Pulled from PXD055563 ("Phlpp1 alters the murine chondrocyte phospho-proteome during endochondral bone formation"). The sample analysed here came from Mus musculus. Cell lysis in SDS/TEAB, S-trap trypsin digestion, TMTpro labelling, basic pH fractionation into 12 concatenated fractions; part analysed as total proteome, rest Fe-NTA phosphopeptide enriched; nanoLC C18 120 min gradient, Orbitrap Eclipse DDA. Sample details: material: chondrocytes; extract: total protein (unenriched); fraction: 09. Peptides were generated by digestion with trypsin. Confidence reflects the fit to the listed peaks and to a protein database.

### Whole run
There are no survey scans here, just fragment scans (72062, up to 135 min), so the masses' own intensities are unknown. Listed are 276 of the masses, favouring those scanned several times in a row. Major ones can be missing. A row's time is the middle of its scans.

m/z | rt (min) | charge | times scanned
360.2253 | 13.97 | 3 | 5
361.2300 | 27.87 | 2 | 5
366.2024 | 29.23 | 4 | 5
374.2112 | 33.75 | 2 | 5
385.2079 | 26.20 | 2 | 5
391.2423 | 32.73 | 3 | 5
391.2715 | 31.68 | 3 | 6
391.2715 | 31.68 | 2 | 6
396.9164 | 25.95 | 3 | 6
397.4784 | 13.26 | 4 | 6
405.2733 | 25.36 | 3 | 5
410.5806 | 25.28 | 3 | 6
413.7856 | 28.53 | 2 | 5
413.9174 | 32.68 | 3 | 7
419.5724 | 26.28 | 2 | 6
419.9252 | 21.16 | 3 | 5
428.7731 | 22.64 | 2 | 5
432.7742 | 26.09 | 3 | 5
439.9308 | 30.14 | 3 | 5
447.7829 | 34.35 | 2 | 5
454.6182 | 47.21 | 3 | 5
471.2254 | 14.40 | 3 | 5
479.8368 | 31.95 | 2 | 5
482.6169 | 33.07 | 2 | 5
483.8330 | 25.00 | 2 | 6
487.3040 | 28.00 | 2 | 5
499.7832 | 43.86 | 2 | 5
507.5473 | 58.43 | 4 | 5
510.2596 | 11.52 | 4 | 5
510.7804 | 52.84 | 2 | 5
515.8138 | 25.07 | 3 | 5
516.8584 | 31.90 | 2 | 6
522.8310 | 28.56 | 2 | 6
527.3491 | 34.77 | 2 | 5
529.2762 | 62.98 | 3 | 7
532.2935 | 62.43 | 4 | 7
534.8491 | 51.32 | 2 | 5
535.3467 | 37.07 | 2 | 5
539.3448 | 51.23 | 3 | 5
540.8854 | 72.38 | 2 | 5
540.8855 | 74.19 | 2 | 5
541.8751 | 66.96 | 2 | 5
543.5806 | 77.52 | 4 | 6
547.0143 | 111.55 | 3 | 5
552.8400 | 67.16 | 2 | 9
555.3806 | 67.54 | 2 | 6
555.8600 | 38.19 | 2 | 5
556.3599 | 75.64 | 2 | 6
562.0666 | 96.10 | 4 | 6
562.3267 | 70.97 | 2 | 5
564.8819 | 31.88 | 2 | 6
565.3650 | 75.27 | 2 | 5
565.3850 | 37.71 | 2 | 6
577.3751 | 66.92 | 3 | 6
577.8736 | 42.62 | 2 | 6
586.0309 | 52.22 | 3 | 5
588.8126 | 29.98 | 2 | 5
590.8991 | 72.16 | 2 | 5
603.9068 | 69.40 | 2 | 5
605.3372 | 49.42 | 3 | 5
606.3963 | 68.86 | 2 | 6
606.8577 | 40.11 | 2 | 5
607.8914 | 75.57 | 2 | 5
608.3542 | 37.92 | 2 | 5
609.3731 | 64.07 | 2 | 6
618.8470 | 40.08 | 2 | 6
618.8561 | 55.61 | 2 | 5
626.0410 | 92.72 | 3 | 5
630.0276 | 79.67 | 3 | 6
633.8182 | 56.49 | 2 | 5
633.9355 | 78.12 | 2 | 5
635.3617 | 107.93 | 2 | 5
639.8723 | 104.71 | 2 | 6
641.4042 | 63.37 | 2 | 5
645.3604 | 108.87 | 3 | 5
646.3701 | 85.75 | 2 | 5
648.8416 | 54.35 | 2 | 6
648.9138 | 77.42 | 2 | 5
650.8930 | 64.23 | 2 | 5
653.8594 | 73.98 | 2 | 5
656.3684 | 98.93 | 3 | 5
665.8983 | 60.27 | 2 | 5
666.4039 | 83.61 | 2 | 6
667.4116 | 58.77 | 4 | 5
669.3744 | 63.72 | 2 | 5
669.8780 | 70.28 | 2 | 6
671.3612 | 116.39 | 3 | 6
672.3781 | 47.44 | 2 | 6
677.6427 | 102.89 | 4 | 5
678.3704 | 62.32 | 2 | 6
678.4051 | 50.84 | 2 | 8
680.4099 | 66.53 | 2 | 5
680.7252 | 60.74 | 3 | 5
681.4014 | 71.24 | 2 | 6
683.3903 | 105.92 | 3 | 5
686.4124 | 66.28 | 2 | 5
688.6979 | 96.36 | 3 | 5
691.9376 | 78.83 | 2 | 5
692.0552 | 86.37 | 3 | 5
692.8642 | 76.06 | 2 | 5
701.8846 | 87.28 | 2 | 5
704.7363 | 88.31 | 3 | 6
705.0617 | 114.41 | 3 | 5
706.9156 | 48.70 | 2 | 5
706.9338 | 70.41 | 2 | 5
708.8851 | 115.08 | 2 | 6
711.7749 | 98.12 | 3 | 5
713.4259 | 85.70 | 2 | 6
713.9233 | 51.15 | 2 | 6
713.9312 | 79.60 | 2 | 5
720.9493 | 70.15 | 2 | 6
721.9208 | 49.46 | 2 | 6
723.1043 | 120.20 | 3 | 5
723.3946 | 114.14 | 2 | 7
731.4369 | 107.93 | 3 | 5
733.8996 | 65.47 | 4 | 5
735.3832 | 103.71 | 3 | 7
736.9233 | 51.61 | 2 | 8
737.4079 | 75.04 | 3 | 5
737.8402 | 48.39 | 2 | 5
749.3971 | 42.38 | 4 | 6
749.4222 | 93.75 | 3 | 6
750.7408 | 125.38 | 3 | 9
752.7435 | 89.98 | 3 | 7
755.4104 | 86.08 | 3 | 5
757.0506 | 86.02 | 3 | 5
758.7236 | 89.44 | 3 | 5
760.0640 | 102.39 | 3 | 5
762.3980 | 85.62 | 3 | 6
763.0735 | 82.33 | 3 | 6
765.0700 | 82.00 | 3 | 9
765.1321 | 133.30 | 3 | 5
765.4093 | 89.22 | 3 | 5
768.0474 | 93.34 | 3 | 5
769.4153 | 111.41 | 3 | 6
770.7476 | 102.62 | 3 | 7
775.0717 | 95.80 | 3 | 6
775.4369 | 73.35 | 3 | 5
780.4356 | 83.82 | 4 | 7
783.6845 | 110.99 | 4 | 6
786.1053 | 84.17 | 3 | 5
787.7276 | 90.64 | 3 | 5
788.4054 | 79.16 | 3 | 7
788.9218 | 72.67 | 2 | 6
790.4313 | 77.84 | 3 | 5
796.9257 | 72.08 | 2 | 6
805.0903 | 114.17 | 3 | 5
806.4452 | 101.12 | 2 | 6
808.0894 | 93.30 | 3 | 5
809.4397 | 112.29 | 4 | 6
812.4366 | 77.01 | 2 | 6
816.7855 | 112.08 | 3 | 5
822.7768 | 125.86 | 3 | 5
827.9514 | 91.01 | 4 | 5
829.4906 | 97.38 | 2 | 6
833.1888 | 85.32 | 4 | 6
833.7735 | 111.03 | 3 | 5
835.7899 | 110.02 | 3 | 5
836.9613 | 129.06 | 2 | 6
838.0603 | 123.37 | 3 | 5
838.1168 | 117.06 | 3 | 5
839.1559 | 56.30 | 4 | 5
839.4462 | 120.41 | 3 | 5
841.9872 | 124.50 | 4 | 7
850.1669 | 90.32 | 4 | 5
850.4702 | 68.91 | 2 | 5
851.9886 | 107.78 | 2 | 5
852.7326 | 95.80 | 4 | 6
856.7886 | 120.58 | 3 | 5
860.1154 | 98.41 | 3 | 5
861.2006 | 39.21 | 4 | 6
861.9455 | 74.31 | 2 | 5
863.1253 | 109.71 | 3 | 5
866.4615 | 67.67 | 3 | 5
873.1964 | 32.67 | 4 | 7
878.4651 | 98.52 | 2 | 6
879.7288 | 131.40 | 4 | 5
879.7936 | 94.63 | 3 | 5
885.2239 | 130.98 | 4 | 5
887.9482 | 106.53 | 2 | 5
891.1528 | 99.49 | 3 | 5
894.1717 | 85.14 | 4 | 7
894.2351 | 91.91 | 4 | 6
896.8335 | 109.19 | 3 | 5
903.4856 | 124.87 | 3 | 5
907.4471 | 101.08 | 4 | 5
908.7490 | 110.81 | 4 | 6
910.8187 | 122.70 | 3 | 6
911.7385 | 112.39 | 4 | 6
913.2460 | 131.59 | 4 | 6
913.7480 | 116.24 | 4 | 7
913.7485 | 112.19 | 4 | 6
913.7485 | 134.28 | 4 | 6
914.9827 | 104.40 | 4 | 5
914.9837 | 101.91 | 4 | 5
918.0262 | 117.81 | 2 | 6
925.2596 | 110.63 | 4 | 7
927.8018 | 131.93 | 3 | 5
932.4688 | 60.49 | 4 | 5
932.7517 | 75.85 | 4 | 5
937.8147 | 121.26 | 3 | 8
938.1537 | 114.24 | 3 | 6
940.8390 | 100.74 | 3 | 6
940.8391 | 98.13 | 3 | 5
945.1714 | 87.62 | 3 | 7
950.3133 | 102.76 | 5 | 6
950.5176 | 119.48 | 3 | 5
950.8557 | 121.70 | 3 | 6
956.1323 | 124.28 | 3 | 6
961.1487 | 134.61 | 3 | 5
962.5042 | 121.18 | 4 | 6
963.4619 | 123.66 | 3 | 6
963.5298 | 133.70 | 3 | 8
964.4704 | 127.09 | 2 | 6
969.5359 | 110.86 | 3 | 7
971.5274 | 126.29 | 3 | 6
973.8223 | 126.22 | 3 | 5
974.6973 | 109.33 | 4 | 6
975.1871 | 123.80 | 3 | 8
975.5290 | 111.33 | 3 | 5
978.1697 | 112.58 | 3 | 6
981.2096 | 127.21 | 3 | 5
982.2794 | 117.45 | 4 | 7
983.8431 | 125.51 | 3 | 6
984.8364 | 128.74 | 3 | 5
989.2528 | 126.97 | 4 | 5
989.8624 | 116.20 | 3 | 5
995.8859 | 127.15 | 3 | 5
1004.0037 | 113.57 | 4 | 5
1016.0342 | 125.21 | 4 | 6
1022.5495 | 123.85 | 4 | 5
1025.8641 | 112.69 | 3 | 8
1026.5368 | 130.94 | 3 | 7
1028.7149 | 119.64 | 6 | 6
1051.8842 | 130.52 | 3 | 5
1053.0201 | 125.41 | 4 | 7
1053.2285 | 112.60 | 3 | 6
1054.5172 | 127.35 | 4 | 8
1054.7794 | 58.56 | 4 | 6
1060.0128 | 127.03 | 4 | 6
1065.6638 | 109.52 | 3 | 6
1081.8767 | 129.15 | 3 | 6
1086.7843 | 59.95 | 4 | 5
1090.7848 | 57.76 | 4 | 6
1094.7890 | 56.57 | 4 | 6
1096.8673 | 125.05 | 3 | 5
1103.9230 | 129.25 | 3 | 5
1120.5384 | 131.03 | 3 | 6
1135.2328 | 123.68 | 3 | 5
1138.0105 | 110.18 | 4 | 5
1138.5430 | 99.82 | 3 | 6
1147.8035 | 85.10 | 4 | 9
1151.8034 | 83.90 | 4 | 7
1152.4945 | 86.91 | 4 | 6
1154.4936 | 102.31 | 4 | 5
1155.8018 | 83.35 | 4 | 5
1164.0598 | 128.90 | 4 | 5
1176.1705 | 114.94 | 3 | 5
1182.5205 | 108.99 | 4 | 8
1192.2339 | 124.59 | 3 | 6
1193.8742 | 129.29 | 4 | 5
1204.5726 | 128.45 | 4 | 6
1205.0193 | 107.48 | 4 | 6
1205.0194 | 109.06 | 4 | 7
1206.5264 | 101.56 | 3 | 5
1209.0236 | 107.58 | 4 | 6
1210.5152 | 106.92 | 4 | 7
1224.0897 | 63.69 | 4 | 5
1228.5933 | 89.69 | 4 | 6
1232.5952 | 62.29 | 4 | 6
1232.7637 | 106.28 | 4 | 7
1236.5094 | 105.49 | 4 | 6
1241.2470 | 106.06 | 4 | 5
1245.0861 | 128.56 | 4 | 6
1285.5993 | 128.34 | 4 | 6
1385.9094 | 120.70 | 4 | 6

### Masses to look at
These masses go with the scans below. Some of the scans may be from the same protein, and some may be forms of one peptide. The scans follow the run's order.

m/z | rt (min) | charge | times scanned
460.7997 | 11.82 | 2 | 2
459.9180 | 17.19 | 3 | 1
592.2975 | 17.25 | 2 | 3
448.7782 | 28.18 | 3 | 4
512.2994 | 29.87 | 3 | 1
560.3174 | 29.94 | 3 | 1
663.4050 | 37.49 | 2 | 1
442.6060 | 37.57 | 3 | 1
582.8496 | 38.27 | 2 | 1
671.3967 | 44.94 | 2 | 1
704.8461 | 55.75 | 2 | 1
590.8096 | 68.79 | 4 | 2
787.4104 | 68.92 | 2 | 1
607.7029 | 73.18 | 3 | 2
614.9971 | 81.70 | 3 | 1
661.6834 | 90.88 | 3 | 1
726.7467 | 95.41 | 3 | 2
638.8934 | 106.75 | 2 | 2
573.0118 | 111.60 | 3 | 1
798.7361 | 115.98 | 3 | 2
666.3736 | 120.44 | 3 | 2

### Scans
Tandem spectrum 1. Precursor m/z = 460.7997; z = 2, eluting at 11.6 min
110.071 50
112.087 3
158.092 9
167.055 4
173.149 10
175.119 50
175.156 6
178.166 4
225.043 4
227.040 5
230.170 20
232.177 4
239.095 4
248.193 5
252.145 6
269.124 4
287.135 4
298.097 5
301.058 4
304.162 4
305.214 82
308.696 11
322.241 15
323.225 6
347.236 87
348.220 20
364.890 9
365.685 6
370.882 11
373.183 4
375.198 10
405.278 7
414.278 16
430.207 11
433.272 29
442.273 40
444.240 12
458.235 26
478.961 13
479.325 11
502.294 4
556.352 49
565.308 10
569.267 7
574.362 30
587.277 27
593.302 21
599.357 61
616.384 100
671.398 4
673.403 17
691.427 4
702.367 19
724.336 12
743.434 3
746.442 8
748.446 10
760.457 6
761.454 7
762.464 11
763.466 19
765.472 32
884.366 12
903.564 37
Best match: unknown

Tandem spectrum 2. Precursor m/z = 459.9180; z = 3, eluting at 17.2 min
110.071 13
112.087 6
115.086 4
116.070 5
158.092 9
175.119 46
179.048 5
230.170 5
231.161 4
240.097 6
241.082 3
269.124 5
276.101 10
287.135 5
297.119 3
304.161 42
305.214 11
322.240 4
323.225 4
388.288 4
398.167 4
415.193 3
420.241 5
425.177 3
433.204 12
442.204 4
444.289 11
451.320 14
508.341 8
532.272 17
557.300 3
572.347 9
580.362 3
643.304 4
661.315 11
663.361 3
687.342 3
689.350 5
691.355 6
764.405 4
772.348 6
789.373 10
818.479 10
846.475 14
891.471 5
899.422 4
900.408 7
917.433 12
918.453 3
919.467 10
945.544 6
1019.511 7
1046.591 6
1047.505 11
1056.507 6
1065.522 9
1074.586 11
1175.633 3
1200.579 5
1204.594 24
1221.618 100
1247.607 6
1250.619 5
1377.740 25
Best match: [+304.2071]-RQQEVEER, probability 0.99
Annotated peaks:
112.087  immonium R-NH3
158.092  y1-NH3
175.119  y1
231.161  b1^2+
287.135  y2-NH3
304.161  y2
305.214  tag ion
415.193  y3-H2O
433.204  y3
532.272  y4
572.347  b2-NH3
643.304  y5-H2O
661.315  y5
772.348  y6-NH3
789.373  y6
818.479  a4
846.475  b4
899.422  y7-H2O
900.408  y7-NH3
917.433  y7
945.544  b5
1046.591  a6
1074.586  b6
1377.740  prec

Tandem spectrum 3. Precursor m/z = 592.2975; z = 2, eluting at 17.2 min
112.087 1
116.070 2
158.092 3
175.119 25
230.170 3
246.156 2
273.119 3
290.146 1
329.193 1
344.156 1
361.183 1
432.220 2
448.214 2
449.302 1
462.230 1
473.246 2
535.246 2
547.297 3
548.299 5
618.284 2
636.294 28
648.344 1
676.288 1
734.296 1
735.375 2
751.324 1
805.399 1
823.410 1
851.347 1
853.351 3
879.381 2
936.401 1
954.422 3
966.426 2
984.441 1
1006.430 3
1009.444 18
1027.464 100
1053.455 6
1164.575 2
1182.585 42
Best match: [+304.2071]-GADTSSADR, probability 0.99
Annotated peaks:
112.087  immonium R-NH3
158.092  y1-NH3
175.119  y1
273.119  y2-NH3
290.146  y2
344.156  y3-NH3
361.183  y3
448.214  y4
535.246  y5
548.299  b3
618.284  y6-H2O
636.294  y6
734.296  y7-NH3
751.324  y7
805.399  b6-H2O
823.410  b6

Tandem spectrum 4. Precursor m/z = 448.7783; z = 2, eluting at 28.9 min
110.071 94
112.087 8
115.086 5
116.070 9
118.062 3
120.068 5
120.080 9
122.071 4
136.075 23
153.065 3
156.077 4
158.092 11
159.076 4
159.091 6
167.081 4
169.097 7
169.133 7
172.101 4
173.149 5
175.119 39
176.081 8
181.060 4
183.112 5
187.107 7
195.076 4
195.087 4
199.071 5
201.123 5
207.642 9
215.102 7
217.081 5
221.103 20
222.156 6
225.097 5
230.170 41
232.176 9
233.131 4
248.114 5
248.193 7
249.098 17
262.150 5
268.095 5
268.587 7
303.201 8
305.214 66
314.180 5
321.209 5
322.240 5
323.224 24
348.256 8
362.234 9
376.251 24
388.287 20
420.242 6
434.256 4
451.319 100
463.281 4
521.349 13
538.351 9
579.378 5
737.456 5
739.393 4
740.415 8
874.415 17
Best match: unknown

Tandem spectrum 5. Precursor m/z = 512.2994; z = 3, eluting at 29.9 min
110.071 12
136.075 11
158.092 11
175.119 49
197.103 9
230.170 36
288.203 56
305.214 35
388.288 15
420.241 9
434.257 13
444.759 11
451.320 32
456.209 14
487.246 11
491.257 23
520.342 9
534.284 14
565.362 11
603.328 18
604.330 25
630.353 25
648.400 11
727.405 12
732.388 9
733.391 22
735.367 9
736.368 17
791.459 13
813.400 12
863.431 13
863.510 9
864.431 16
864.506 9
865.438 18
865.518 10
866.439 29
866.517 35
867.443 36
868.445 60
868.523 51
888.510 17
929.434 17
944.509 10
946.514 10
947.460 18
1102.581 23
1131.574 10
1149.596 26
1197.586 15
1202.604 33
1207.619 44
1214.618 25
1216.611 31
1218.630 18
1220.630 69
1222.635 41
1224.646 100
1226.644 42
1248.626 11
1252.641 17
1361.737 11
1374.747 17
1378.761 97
Best match: [+304.2071]-EGRPPENK[+304.2071], probability 0.90
Annotated peaks:
305.214  tag ion
434.257  b1
444.759  y5^2+
451.320  y1
565.362  y2
630.353  b3-NH3
727.405  b4-NH3
791.459  y4
888.510  y5

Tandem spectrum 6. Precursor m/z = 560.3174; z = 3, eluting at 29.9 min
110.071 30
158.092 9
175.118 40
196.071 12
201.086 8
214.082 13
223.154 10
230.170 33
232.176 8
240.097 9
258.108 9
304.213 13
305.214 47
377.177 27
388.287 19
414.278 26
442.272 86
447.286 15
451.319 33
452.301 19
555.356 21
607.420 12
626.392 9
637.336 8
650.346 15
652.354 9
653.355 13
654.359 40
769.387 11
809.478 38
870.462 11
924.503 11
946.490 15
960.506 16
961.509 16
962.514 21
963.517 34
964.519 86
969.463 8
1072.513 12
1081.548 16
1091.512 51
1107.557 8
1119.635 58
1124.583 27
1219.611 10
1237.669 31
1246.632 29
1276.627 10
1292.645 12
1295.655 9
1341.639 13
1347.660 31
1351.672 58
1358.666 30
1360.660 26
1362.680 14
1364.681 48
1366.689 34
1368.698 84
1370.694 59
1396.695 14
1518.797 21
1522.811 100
Best match: [+304.2071]-HIAEDSDRK[+304.2071], probability 0.99
Annotated peaks:
110.071  immonium H
304.213  y2^2+
305.214  tag ion
414.278  a1
442.272  b1
451.319  y1
555.356  b2
607.420  y2
626.392  b3
809.478  y4
870.462  b5
924.503  y5
1072.513  b7
1107.557  y7-NH3
1124.583  y7
1237.669  y8

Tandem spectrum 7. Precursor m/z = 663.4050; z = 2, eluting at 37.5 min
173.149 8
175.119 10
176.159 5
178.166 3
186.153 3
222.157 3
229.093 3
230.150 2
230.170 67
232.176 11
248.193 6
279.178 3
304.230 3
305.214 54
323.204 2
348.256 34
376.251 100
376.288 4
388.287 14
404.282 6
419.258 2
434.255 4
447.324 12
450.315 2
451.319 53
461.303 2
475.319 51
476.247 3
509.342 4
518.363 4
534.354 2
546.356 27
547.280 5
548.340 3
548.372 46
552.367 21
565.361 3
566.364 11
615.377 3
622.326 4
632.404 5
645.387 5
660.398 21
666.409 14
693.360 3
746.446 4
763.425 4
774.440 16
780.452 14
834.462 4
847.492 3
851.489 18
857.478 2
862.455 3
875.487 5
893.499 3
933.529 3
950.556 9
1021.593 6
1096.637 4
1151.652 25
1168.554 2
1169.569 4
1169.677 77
Best match: [+304.2071]-AVANNTK[+304.2071], probability 0.99
Annotated peaks:
229.093  internal-NN
305.214  tag ion
348.256  a1
376.251  b1
447.324  a2
451.319  y1
475.319  b2
518.363  a3
534.354  y2-H2O
546.356  b3
552.367  y2
632.404  a4
660.398  b4
666.409  y3
746.446  a5
763.425  y4-NH3
774.440  b5
780.452  y4
834.462  y5-NH3
847.492  a6
851.489  y5
857.478  b6-H2O
875.487  b6
933.529  y6-NH3
950.556  y6

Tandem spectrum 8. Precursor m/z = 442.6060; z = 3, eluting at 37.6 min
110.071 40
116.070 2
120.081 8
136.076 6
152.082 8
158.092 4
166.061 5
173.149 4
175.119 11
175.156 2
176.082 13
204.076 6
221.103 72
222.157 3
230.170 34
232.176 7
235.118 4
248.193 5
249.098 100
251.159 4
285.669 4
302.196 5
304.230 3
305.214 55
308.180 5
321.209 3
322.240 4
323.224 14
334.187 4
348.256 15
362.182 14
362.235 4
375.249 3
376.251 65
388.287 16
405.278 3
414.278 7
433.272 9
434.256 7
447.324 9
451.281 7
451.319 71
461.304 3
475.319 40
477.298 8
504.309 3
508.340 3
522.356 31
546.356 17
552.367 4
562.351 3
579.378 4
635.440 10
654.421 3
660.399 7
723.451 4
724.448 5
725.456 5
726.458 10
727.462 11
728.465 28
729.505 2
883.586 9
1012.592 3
Same neutral mass as scan 7, at another charge and at about the same time. Recurring here: that scan's b1, b2, b3, b4, y1 and y2.
Best match: [+304.2071]-AVANNTK[+304.2071], probability 0.98
Annotated peaks:
305.214  tag ion
348.256  a1
376.251  b1
447.324  a2
451.319  y1
475.319  b2
546.356  b3
552.367  y2
660.399  b4

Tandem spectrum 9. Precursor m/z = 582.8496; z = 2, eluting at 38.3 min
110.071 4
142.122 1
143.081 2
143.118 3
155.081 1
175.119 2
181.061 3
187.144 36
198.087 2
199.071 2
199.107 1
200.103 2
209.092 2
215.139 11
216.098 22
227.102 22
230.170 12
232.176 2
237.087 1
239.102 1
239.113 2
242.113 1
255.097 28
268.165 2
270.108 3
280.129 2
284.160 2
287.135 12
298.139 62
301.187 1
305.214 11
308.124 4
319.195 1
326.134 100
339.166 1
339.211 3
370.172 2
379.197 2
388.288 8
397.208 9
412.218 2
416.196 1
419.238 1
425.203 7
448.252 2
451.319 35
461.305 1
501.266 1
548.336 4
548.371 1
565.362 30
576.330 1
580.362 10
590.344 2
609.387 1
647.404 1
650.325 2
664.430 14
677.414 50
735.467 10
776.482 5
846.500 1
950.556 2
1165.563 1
Best match: TISQAVNK[+304.2071], probability 0.99
Annotated peaks:
187.144  a2
215.139  b2
284.160  b3-H2O
287.135  internal-SQA
305.214  tag ion
412.218  b4-H2O
451.319  y1
501.266  b5
548.336  y2-NH3
565.362  y2
647.404  y3-NH3
664.430  y3
735.467  y4
846.500  y5-NH3
950.556  y6

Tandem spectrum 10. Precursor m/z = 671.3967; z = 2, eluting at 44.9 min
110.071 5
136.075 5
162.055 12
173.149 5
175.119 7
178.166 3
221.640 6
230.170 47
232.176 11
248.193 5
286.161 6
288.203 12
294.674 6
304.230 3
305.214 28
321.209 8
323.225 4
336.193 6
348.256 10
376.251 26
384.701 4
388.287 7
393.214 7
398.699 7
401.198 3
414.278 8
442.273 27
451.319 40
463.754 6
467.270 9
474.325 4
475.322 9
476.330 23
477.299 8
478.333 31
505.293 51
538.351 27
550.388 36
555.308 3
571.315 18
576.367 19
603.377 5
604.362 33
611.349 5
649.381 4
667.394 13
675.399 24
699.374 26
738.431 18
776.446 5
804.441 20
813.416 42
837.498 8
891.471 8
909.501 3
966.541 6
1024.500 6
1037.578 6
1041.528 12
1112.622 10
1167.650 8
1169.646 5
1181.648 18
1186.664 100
Best match: [+304.2071]-AEVAESK[+304.2071], probability 0.99
Annotated peaks:
305.214  tag ion
348.256  a1
376.251  b1
451.319  y1
477.299  a2
505.293  b2
538.351  y2
576.367  a3
604.362  b3
649.381  y3-H2O
667.394  y3
675.399  b4
738.431  y4
776.446  a5
804.441  b5
837.498  y5
891.471  b6
966.541  y6

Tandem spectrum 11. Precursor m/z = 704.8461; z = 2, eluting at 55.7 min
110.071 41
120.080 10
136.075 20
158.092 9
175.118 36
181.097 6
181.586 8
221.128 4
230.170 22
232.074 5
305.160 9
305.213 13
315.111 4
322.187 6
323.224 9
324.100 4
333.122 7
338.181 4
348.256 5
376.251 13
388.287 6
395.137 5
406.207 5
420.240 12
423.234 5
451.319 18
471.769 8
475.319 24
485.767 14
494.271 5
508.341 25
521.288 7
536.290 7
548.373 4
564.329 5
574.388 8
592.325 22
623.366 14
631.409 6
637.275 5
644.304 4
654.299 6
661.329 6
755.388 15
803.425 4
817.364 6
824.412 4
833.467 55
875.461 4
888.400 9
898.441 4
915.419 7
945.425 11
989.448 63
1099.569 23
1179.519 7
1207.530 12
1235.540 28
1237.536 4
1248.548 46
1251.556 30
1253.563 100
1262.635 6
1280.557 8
Best match: [+304.2071]-DTAYC[+57.0215]ATFR, probability 0.99
Annotated peaks:
120.080  immonium F
136.075  immonium Y
158.092  y1-NH3
175.118  y1
305.160  y2-NH3
305.213  tag ion
315.111  internal-C[+57.0215]AT-H2O
322.187  y2
333.122  internal-C[+57.0215]AT
395.137  internal-AYC[+57.0215]
406.207  y3-NH3
420.240  b1
423.234  y3
494.271  y4
521.288  b2
564.329  a3
592.325  b3
637.275  y5-NH3
654.299  y5
755.388  b4
817.364  y6
888.400  y7
915.419  b5
989.448  y8

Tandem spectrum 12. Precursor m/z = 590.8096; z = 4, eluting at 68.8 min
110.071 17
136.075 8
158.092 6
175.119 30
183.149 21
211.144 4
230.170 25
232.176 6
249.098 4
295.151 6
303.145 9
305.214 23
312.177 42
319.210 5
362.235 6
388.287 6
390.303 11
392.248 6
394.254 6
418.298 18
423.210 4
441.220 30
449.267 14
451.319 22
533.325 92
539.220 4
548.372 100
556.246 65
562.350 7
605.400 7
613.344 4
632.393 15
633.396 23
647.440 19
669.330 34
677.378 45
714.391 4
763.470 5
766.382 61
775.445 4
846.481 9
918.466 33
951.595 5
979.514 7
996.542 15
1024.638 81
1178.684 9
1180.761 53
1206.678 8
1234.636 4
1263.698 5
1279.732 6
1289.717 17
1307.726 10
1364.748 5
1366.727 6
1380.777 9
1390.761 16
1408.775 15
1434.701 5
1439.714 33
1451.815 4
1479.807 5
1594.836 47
Best match: [+304.2071]-GSLDYRPLTTADPIDEHR, probability 0.99
Annotated peaks:
110.071  immonium H
136.075  immonium Y
158.092  y1-NH3
175.119  y1
183.149  internal-PL-CO
211.144  internal-PL
295.151  y2-NH3
305.214  tag ion
312.177  y2
362.235  b1
423.210  y11^3+
441.220  y3
449.267  b2
539.220  y4-NH3
556.246  y4
562.350  b3
669.330  y5
677.378  b4
766.382  y6
979.514  b6-NH3
996.542  b6
1178.684  a8
1206.678  b8
1279.732  a9
1289.717  b9-H2O
1307.726  b9
1380.777  a10
1390.761  b10-H2O
1408.775  b10
1451.815  a11
1479.807  b11
1594.836  b12

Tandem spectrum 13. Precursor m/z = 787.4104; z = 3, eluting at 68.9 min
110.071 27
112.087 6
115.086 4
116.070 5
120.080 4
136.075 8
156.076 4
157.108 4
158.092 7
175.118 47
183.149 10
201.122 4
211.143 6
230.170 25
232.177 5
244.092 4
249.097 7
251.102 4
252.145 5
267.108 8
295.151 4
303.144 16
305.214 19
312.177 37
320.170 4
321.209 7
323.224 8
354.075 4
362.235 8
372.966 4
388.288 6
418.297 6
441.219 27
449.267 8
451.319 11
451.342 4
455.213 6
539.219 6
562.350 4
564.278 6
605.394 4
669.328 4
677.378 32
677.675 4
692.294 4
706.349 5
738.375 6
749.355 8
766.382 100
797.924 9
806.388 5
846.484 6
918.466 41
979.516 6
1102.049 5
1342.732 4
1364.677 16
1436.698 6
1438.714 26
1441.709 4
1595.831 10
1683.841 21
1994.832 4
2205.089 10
The same neutral mass as scan 12, in a different charge state and at about the same time. Recurring here: that scan's b2, b3, b4, y1, y2, y3, y5 and y6.
Best match: [+304.2071]-GSLDYRPLTTADPIDEHR, probability 0.99
Annotated peaks:
110.071  immonium H
112.087  immonium R-NH3
136.075  immonium Y
157.108  y1-H2O
158.092  y1-NH3
175.118  y1
183.149  internal-PL-CO
201.122  internal-SL
211.143  internal-PL
249.097  internal-EH-H2O
267.108  internal-EH
295.151  y2-NH3
305.214  tag ion
312.177  y2
320.170  internal-YR
362.235  b1
441.219  y3
449.267  b2
455.213  internal-PIDE
539.219  y4-NH3
562.350  b3
669.328  y5
677.378  b4
749.355  y6-NH3
766.382  y6
797.924  b12^2+
979.516  b6-NH3
1364.677  y12
1683.841  y14

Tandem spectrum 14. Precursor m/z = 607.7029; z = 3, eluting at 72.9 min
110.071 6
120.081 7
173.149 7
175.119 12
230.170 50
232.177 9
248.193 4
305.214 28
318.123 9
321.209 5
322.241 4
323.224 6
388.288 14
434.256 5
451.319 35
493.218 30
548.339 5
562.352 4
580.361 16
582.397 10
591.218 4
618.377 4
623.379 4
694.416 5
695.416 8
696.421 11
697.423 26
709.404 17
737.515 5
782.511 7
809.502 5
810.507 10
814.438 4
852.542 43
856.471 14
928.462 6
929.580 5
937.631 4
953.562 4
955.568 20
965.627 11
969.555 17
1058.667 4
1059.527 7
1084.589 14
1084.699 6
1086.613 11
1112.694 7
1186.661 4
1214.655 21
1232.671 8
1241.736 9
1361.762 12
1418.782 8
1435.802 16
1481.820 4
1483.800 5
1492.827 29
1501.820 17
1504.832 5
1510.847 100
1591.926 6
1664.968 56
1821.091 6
Best match: [+304.2071]-K[+304.2071]DLFEEK[+304.2071], probability 0.90; [+304.2071]-K[+304.2071]DIFEEK[+304.2071], probability 0.05
Annotated peaks for the first candidate:
120.081  immonium F
305.214  tag ion
451.319  y1
548.339  b4-NH3^2+
562.352  y2-H2O
580.361  y2
709.404  y3
737.515  b1
852.542  b2
856.471  y4
937.631  a3
965.627  b3
969.555  y5
1084.589  y6
1084.699  a4
1112.694  b4
1241.736  b5
1821.091  prec

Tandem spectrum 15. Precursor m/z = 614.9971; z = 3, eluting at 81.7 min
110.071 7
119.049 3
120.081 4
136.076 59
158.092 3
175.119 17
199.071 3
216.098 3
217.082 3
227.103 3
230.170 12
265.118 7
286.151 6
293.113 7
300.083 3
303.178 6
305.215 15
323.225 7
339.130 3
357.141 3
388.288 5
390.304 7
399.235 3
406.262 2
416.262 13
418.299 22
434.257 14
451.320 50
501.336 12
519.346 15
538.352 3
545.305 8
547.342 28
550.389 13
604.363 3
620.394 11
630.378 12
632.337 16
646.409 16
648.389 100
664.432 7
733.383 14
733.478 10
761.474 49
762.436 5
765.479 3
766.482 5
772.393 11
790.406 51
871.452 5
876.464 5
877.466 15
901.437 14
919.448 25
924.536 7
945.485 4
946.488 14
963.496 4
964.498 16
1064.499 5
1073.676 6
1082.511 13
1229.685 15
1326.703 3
Best match: [+304.2071]-ITEIYEGTSEIQR, probability 0.99
Annotated peaks:
136.076  immonium Y
158.092  y1-NH3
175.119  y1
199.071  internal-SE-H2O
217.082  internal-SE
265.118  internal-YE-CO
286.151  y2-NH3
293.113  internal-YE
303.178  y2
305.215  tag ion
390.304  a1
399.235  y3-NH3
416.262  y3
418.299  b1
501.336  b2-H2O
519.346  b2
545.305  y4
620.394  a3
630.378  b3-H2O
632.337  y5
648.389  b3
733.383  y6
733.478  a4
761.474  b4
772.393  y7-H2O
790.406  y7
901.437  y8-H2O
919.448  y8
924.536  b5
1064.499  y9-H2O
1082.511  y9
Probably co-isolated: [+304.2071]-ELVDDSITNVK[+304.2071] [z=3] - y1 451.320, b2 547.342, y2 550.389, b3 646.409, y3 664.432, y4 765.479, b5 876.464, b6 963.496

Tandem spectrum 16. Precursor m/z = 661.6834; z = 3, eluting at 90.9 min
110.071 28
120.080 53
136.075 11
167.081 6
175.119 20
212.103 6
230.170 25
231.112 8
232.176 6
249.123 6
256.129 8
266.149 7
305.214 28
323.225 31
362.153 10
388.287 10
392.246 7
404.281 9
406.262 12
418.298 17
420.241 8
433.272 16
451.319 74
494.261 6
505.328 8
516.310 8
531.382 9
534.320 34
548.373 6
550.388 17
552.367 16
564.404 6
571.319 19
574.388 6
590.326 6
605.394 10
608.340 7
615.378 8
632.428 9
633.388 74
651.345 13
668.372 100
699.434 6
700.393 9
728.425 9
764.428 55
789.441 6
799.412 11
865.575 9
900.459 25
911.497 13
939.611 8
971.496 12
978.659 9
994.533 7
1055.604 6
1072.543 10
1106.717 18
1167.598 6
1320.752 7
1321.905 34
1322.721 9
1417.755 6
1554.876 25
Best match: [+304.2071]-QTVMFTATMPPAVER, probability 0.99
Annotated peaks:
120.080  immonium F
175.119  y1
231.112  internal-FT-H2O
249.123  internal-FT
266.149  internal-PPA
305.214  tag ion
433.272  b1
494.261  internal-PPAVE
516.310  b2-H2O
534.320  b2
571.319  y5
605.394  a3
615.378  b3-H2O
633.388  b3
651.345  y6-NH3
668.372  y6
764.428  b4
799.412  y7
900.459  y8
911.497  b5
971.496  y9
994.533  b6-H2O
1072.543  y10
1167.598  b8-NH3
Probably co-isolated: [+304.2071]-K[+304.2071]QIQFADDMQEFTK[+304.2071] [z=4] - y1 451.319, y2 552.367, y3 699.434, b2 865.575, b3 978.659, b4 1106.717, b8 1554.876

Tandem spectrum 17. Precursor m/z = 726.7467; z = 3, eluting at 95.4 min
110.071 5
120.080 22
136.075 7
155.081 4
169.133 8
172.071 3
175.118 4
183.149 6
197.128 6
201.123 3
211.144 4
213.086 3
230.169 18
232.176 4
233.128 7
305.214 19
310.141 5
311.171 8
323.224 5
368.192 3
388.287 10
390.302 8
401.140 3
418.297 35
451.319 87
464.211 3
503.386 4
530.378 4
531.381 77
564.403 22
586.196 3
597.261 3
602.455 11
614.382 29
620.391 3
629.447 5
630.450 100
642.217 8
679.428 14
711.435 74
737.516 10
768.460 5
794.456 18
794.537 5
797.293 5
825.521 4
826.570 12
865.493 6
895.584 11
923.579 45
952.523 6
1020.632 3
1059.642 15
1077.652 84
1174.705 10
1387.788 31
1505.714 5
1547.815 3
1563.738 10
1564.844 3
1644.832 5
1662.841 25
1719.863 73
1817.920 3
Best match: [+304.2071]-LLVPVNGNDSADDLK[+304.2071], probability 0.99
Annotated peaks:
169.133  internal-VP-CO
172.071  internal-NG
197.128  internal-VP
305.214  tag ion
311.171  internal-PVN
368.192  internal-PVNG
390.302  a1
401.140  internal-NGND
418.297  b1
451.319  y1
503.386  a2
531.381  b2
564.403  y2
597.261  internal-PVNGND
602.455  a3
630.450  b3
679.428  y3
794.456  y4
826.570  b5
865.493  y5
923.579  b6-NH3
952.523  y6
Probably co-isolated: [+304.2071]-K[+304.2071]GEPGPPDC[+57.0215]DGPLFLPYK[+304.2071] [z=4] - y2 614.382, y3 711.435, b2 794.537, b4 1020.632, b5 1077.652, b6 1174.705

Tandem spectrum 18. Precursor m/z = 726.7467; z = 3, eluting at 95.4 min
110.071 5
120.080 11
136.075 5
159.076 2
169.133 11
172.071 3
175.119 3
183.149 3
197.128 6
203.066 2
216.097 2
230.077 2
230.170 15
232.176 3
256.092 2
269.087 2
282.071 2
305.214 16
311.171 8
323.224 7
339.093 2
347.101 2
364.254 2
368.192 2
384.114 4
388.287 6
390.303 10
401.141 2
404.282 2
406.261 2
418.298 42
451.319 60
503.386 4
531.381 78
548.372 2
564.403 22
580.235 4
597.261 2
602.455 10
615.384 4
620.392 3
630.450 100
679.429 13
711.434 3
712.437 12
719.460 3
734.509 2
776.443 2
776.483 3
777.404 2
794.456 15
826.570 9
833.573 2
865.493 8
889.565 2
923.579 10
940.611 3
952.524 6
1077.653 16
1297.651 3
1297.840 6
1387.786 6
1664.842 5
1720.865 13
The same precursor as scan 17 and at about the same time. Recurring here: scan 17's b3, b5, y1, y2, y3, y4, y5 and y6.
Best match: [+304.2071]-LLVPVNGNDSADDLK[+304.2071], probability 0.99
Annotated peaks:
159.076  internal-SA
169.133  internal-VP-CO
172.071  internal-NG
197.128  internal-VP
203.066  internal-DS
230.077  internal-ND
305.214  tag ion
311.171  internal-PVN
368.192  internal-PVNG
390.303  a1
401.141  internal-NGND
418.298  b1
451.319  y1
503.386  a2
531.381  b2
564.403  y2
597.261  internal-PVNGND
602.455  a3
630.450  b3
679.429  y3
776.443  y4-H2O
794.456  y4
826.570  b5
865.493  y5
923.579  b6-NH3
940.611  b6
952.524  y6

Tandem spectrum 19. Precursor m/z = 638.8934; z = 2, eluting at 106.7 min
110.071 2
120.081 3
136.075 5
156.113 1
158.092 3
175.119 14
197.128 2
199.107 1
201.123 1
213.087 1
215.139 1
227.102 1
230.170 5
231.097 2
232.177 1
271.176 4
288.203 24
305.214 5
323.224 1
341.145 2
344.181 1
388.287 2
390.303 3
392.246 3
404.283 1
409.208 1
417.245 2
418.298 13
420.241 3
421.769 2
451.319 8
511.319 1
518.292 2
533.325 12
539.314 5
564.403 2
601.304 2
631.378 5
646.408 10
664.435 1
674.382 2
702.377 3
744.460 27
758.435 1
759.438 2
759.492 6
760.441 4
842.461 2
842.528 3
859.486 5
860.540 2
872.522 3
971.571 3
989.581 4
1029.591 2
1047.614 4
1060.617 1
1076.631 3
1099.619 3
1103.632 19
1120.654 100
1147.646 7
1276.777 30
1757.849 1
Best match: [+304.2071]-IDILTELR, probability 0.99
Annotated peaks:
158.092  y1-NH3
175.119  y1
271.176  y2-NH3
288.203  y2
305.214  tag ion
344.181  internal-LTE
390.303  a1
417.245  y3
418.298  b1
518.292  y4
533.325  b2
631.378  y5
646.408  b3
744.460  y6
759.492  b4
842.461  y7-NH3
842.528  b5-H2O
859.486  y7
860.540  b5
971.571  b6-H2O
989.581  b6
1276.777  prec

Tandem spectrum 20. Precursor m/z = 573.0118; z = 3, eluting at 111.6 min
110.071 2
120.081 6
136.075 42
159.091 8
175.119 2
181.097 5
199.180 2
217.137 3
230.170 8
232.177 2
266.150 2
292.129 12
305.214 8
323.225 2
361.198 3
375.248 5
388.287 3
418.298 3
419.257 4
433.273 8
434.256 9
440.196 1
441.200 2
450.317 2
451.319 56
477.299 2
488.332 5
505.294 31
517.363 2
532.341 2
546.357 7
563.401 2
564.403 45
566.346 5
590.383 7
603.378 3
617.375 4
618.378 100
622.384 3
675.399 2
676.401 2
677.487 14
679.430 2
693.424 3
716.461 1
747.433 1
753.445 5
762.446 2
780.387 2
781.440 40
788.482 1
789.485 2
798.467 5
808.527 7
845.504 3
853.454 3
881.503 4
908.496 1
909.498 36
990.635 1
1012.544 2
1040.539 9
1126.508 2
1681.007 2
Best match: [+304.2071]-EALYQMLLK[+304.2071], probability 0.99
Annotated peaks:
136.075  immonium Y
292.129  internal-YQ
305.214  tag ion
434.256  b1
451.319  y1
477.299  a2
505.294  b2
564.403  y2
590.383  a3
618.378  b3
677.487  y3
753.445  a4
781.440  b4
808.527  y4
881.503  a5
909.498  b5
1012.544  a6
1040.539  b6

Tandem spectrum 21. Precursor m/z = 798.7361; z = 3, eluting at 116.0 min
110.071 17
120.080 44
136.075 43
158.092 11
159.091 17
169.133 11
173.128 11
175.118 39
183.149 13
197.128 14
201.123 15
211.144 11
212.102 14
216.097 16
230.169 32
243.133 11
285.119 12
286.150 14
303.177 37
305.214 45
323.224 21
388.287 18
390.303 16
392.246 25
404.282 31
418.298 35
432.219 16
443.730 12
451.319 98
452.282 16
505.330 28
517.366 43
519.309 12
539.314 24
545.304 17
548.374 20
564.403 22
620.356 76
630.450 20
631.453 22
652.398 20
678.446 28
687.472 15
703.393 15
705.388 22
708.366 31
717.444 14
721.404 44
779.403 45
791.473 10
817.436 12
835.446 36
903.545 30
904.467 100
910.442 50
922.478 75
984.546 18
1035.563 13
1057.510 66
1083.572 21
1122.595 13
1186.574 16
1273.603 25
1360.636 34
Best match: [+304.2071]-SLDTNSLSSQFMAYIEQR, probability 0.99
Annotated peaks:
120.080  immonium F
136.075  immonium Y
158.092  y1-NH3
173.128  internal-SL-CO
175.118  y1
201.123  internal-SL
216.097  internal-TN
243.133  internal-IE
286.150  y2-NH3
303.177  y2
305.214  tag ion
392.246  b1
432.219  y3
505.330  b2
545.304  y4
620.356  b3
703.393  b4-H2O
708.366  y5
721.404  b4
779.403  y6
817.436  b5-H2O
835.446  b5
904.467  b6-H2O
910.442  y7
922.478  b6
1035.563  b7
1057.510  y8
1122.595  b8
Probably co-isolated: [+304.2071]-VLLGSEQGSLQLWNIK[+304.2071] [z=3] - y1 451.319, b2 517.366, y2 564.403, b3 630.450, y3 678.446, b4 687.472, b6 903.545

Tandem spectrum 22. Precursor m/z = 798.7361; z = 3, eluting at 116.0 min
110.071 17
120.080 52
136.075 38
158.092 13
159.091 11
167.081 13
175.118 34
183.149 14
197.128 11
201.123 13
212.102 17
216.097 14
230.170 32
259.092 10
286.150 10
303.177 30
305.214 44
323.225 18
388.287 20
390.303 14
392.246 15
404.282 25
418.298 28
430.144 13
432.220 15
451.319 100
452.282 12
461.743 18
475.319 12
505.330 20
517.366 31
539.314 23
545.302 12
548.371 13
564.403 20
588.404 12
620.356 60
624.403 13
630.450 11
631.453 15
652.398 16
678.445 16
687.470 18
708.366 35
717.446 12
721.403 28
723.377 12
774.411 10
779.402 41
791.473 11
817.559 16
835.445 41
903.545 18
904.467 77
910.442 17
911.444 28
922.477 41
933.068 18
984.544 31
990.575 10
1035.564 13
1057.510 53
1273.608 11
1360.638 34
The same precursor as scan 21 and at about the same time. The peaks in common include scan 21's y1, y2, y3, y4, y5, y6, y7 and y8.
Best match: [+304.2071]-SLDTNSLSSQFMAYIEQR, probability 0.99
Annotated peaks:
120.080  immonium F
136.075  immonium Y
158.092  y1-NH3
175.118  y1
201.123  internal-SL
216.097  internal-TN
286.150  y2-NH3
303.177  y2
305.214  tag ion
392.246  b1
432.220  y3
505.330  b2
545.302  y4
620.356  b3
708.366  y5
721.403  b4
779.402  y6
835.445  b5
904.467  b6-H2O
910.442  y7
922.477  b6
1035.564  b7
1057.510  y8
Probably co-isolated: [+304.2071]-VLLGSEQGSLQLWNIK[+304.2071] [z=3] - y1 451.319, b2 517.366, y2 564.403, b3 630.450, y3 678.445, b4 687.470, b6 903.545

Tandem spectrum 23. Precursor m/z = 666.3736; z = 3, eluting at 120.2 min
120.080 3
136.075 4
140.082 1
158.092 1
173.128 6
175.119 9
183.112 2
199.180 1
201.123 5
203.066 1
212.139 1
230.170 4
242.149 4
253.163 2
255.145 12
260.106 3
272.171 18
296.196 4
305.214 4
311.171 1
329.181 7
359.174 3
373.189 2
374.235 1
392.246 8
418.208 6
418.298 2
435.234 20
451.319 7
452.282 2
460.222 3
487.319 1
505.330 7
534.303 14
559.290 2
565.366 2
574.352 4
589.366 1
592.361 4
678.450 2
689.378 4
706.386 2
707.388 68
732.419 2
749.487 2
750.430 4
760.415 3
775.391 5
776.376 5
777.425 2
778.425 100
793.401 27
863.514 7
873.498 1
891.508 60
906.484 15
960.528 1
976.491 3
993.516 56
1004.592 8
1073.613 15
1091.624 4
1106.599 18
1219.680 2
Best match: [+304.2071]-SLSDALISLQMVYPR, probability 0.99
Annotated peaks:
136.075  immonium Y
158.092  y1-NH3
173.128  internal-LS-CO
175.119  y1
183.112  internal-LS-H2O
201.123  internal-LS
203.066  internal-SD
242.149  internal-LQ
255.145  y2-NH3
260.106  internal-QM
272.171  y2
305.214  tag ion
311.171  internal-SLQ-H2O
329.181  internal-SLQ
359.174  internal-QMV
373.189  internal-LQM
392.246  b1
418.208  y3-NH3
435.234  y3
460.222  internal-SLQM
487.319  b2-H2O
505.330  b2
534.303  y4
574.352  b3-H2O
592.361  b3
689.378  b4-H2O
707.388  b4
750.430  a5
760.415  b5-H2O
776.376  y6-NH3
778.425  b5
793.401  y6
863.514  a6
873.498  b6-H2O
891.508  b6
906.484  y7
976.491  y8-NH3
993.516  y8
1004.592  b7
1073.613  b8-H2O
1091.624  b8
1106.599  y9
1219.680  y10

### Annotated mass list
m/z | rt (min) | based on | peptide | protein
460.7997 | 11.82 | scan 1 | unassigned | -
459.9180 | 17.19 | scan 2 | [+304.2071]-RQQEVEER | Ddx23
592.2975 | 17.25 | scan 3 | [+304.2071]-GADTSSADR | Kif2a (or a close relative)
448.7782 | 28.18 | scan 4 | unassigned | -
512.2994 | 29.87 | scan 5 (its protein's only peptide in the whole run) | [+304.2071]-EGRPPENK[+304.2071] | Sobp (rests on one peptide)
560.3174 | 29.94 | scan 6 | [+304.2071]-HIAEDSDRK[+304.2071] | Tpm2
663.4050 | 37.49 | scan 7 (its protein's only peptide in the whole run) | [+304.2071]-AVANNTK[+304.2071] | Dtd2 (rests on one peptide)
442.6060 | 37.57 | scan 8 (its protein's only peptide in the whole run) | [+304.2071]-AVANNTK[+304.2071] | Dtd2 (rests on one peptide)
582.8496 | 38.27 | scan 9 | TISQAVNK[+304.2071] | Nckap1
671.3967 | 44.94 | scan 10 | [+304.2071]-AEVAESK[+304.2071] | Tpm2
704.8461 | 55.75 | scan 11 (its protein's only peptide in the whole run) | [+304.2071]-DTAYC[+57.0215]ATFR | Utp15 (rests on one peptide)
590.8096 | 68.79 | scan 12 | [+304.2071]-GSLDYRPLTTADPIDEHR | Kif2a
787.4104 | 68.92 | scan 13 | [+304.2071]-GSLDYRPLTTADPIDEHR | Kif2a
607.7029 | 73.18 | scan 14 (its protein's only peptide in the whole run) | [+304.2071]-K[+304.2071]DLFEEK[+304.2071] | Gnai3 (or a close relative) (rests on one peptide)
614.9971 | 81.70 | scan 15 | [+304.2071]-ITEIYEGTSEIQR | Acads
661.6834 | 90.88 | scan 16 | [+304.2071]-QTVMFTATMPPAVER | Ddx23
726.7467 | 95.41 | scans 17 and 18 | [+304.2071]-LLVPVNGNDSADDLK[+304.2071] | Tnfrsf10b
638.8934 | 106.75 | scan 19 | [+304.2071]-IDILTELR | Kif2a
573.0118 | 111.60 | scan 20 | [+304.2071]-EALYQMLLK[+304.2071] | Tnfrsf10b
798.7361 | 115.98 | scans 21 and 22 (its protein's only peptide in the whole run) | [+304.2071]-SLDTNSLSSQFMAYIEQR | Lrch3 (rests on one peptide)
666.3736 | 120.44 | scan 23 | [+304.2071]-SLSDALISLQMVYPR | Nckap1

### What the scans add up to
- Scans 2 and 16: 2 peptides of Probable ATP-dependent RNA helicase DDX23 (Ddx23, D3Z0M9). These scans cover residues 176-183 and 600-614 of its 819 residues.
- Scans 3, 12, 13 and 19: 3 peptides of Kinesin-like protein KIF2A (Kif2a, P28740). These scans cover residues 205-222, 463-471 and 670-677 of its 705 residues. 1 of the peptides could also come from a close relative.
- Scans 6 and 10: 2 peptides of Tropomyosin beta chain (Tpm2, P58774). These scans cover residues 153-161 and 183-189 of its 284 residues.
- Scans 9 and 23: 2 peptides of Nck-associated protein 1 (Nckap1, P28660). These scans cover residues 202-216 and 636-643 of its 1128 residues.
- Scans 17, 18 and 20: 2 peptides of Tumor necrosis factor receptor superfamily member 10B (Tnfrsf10b, Q9QZM4). These scans cover residues 259-273 and 314-322 of its 381 residues.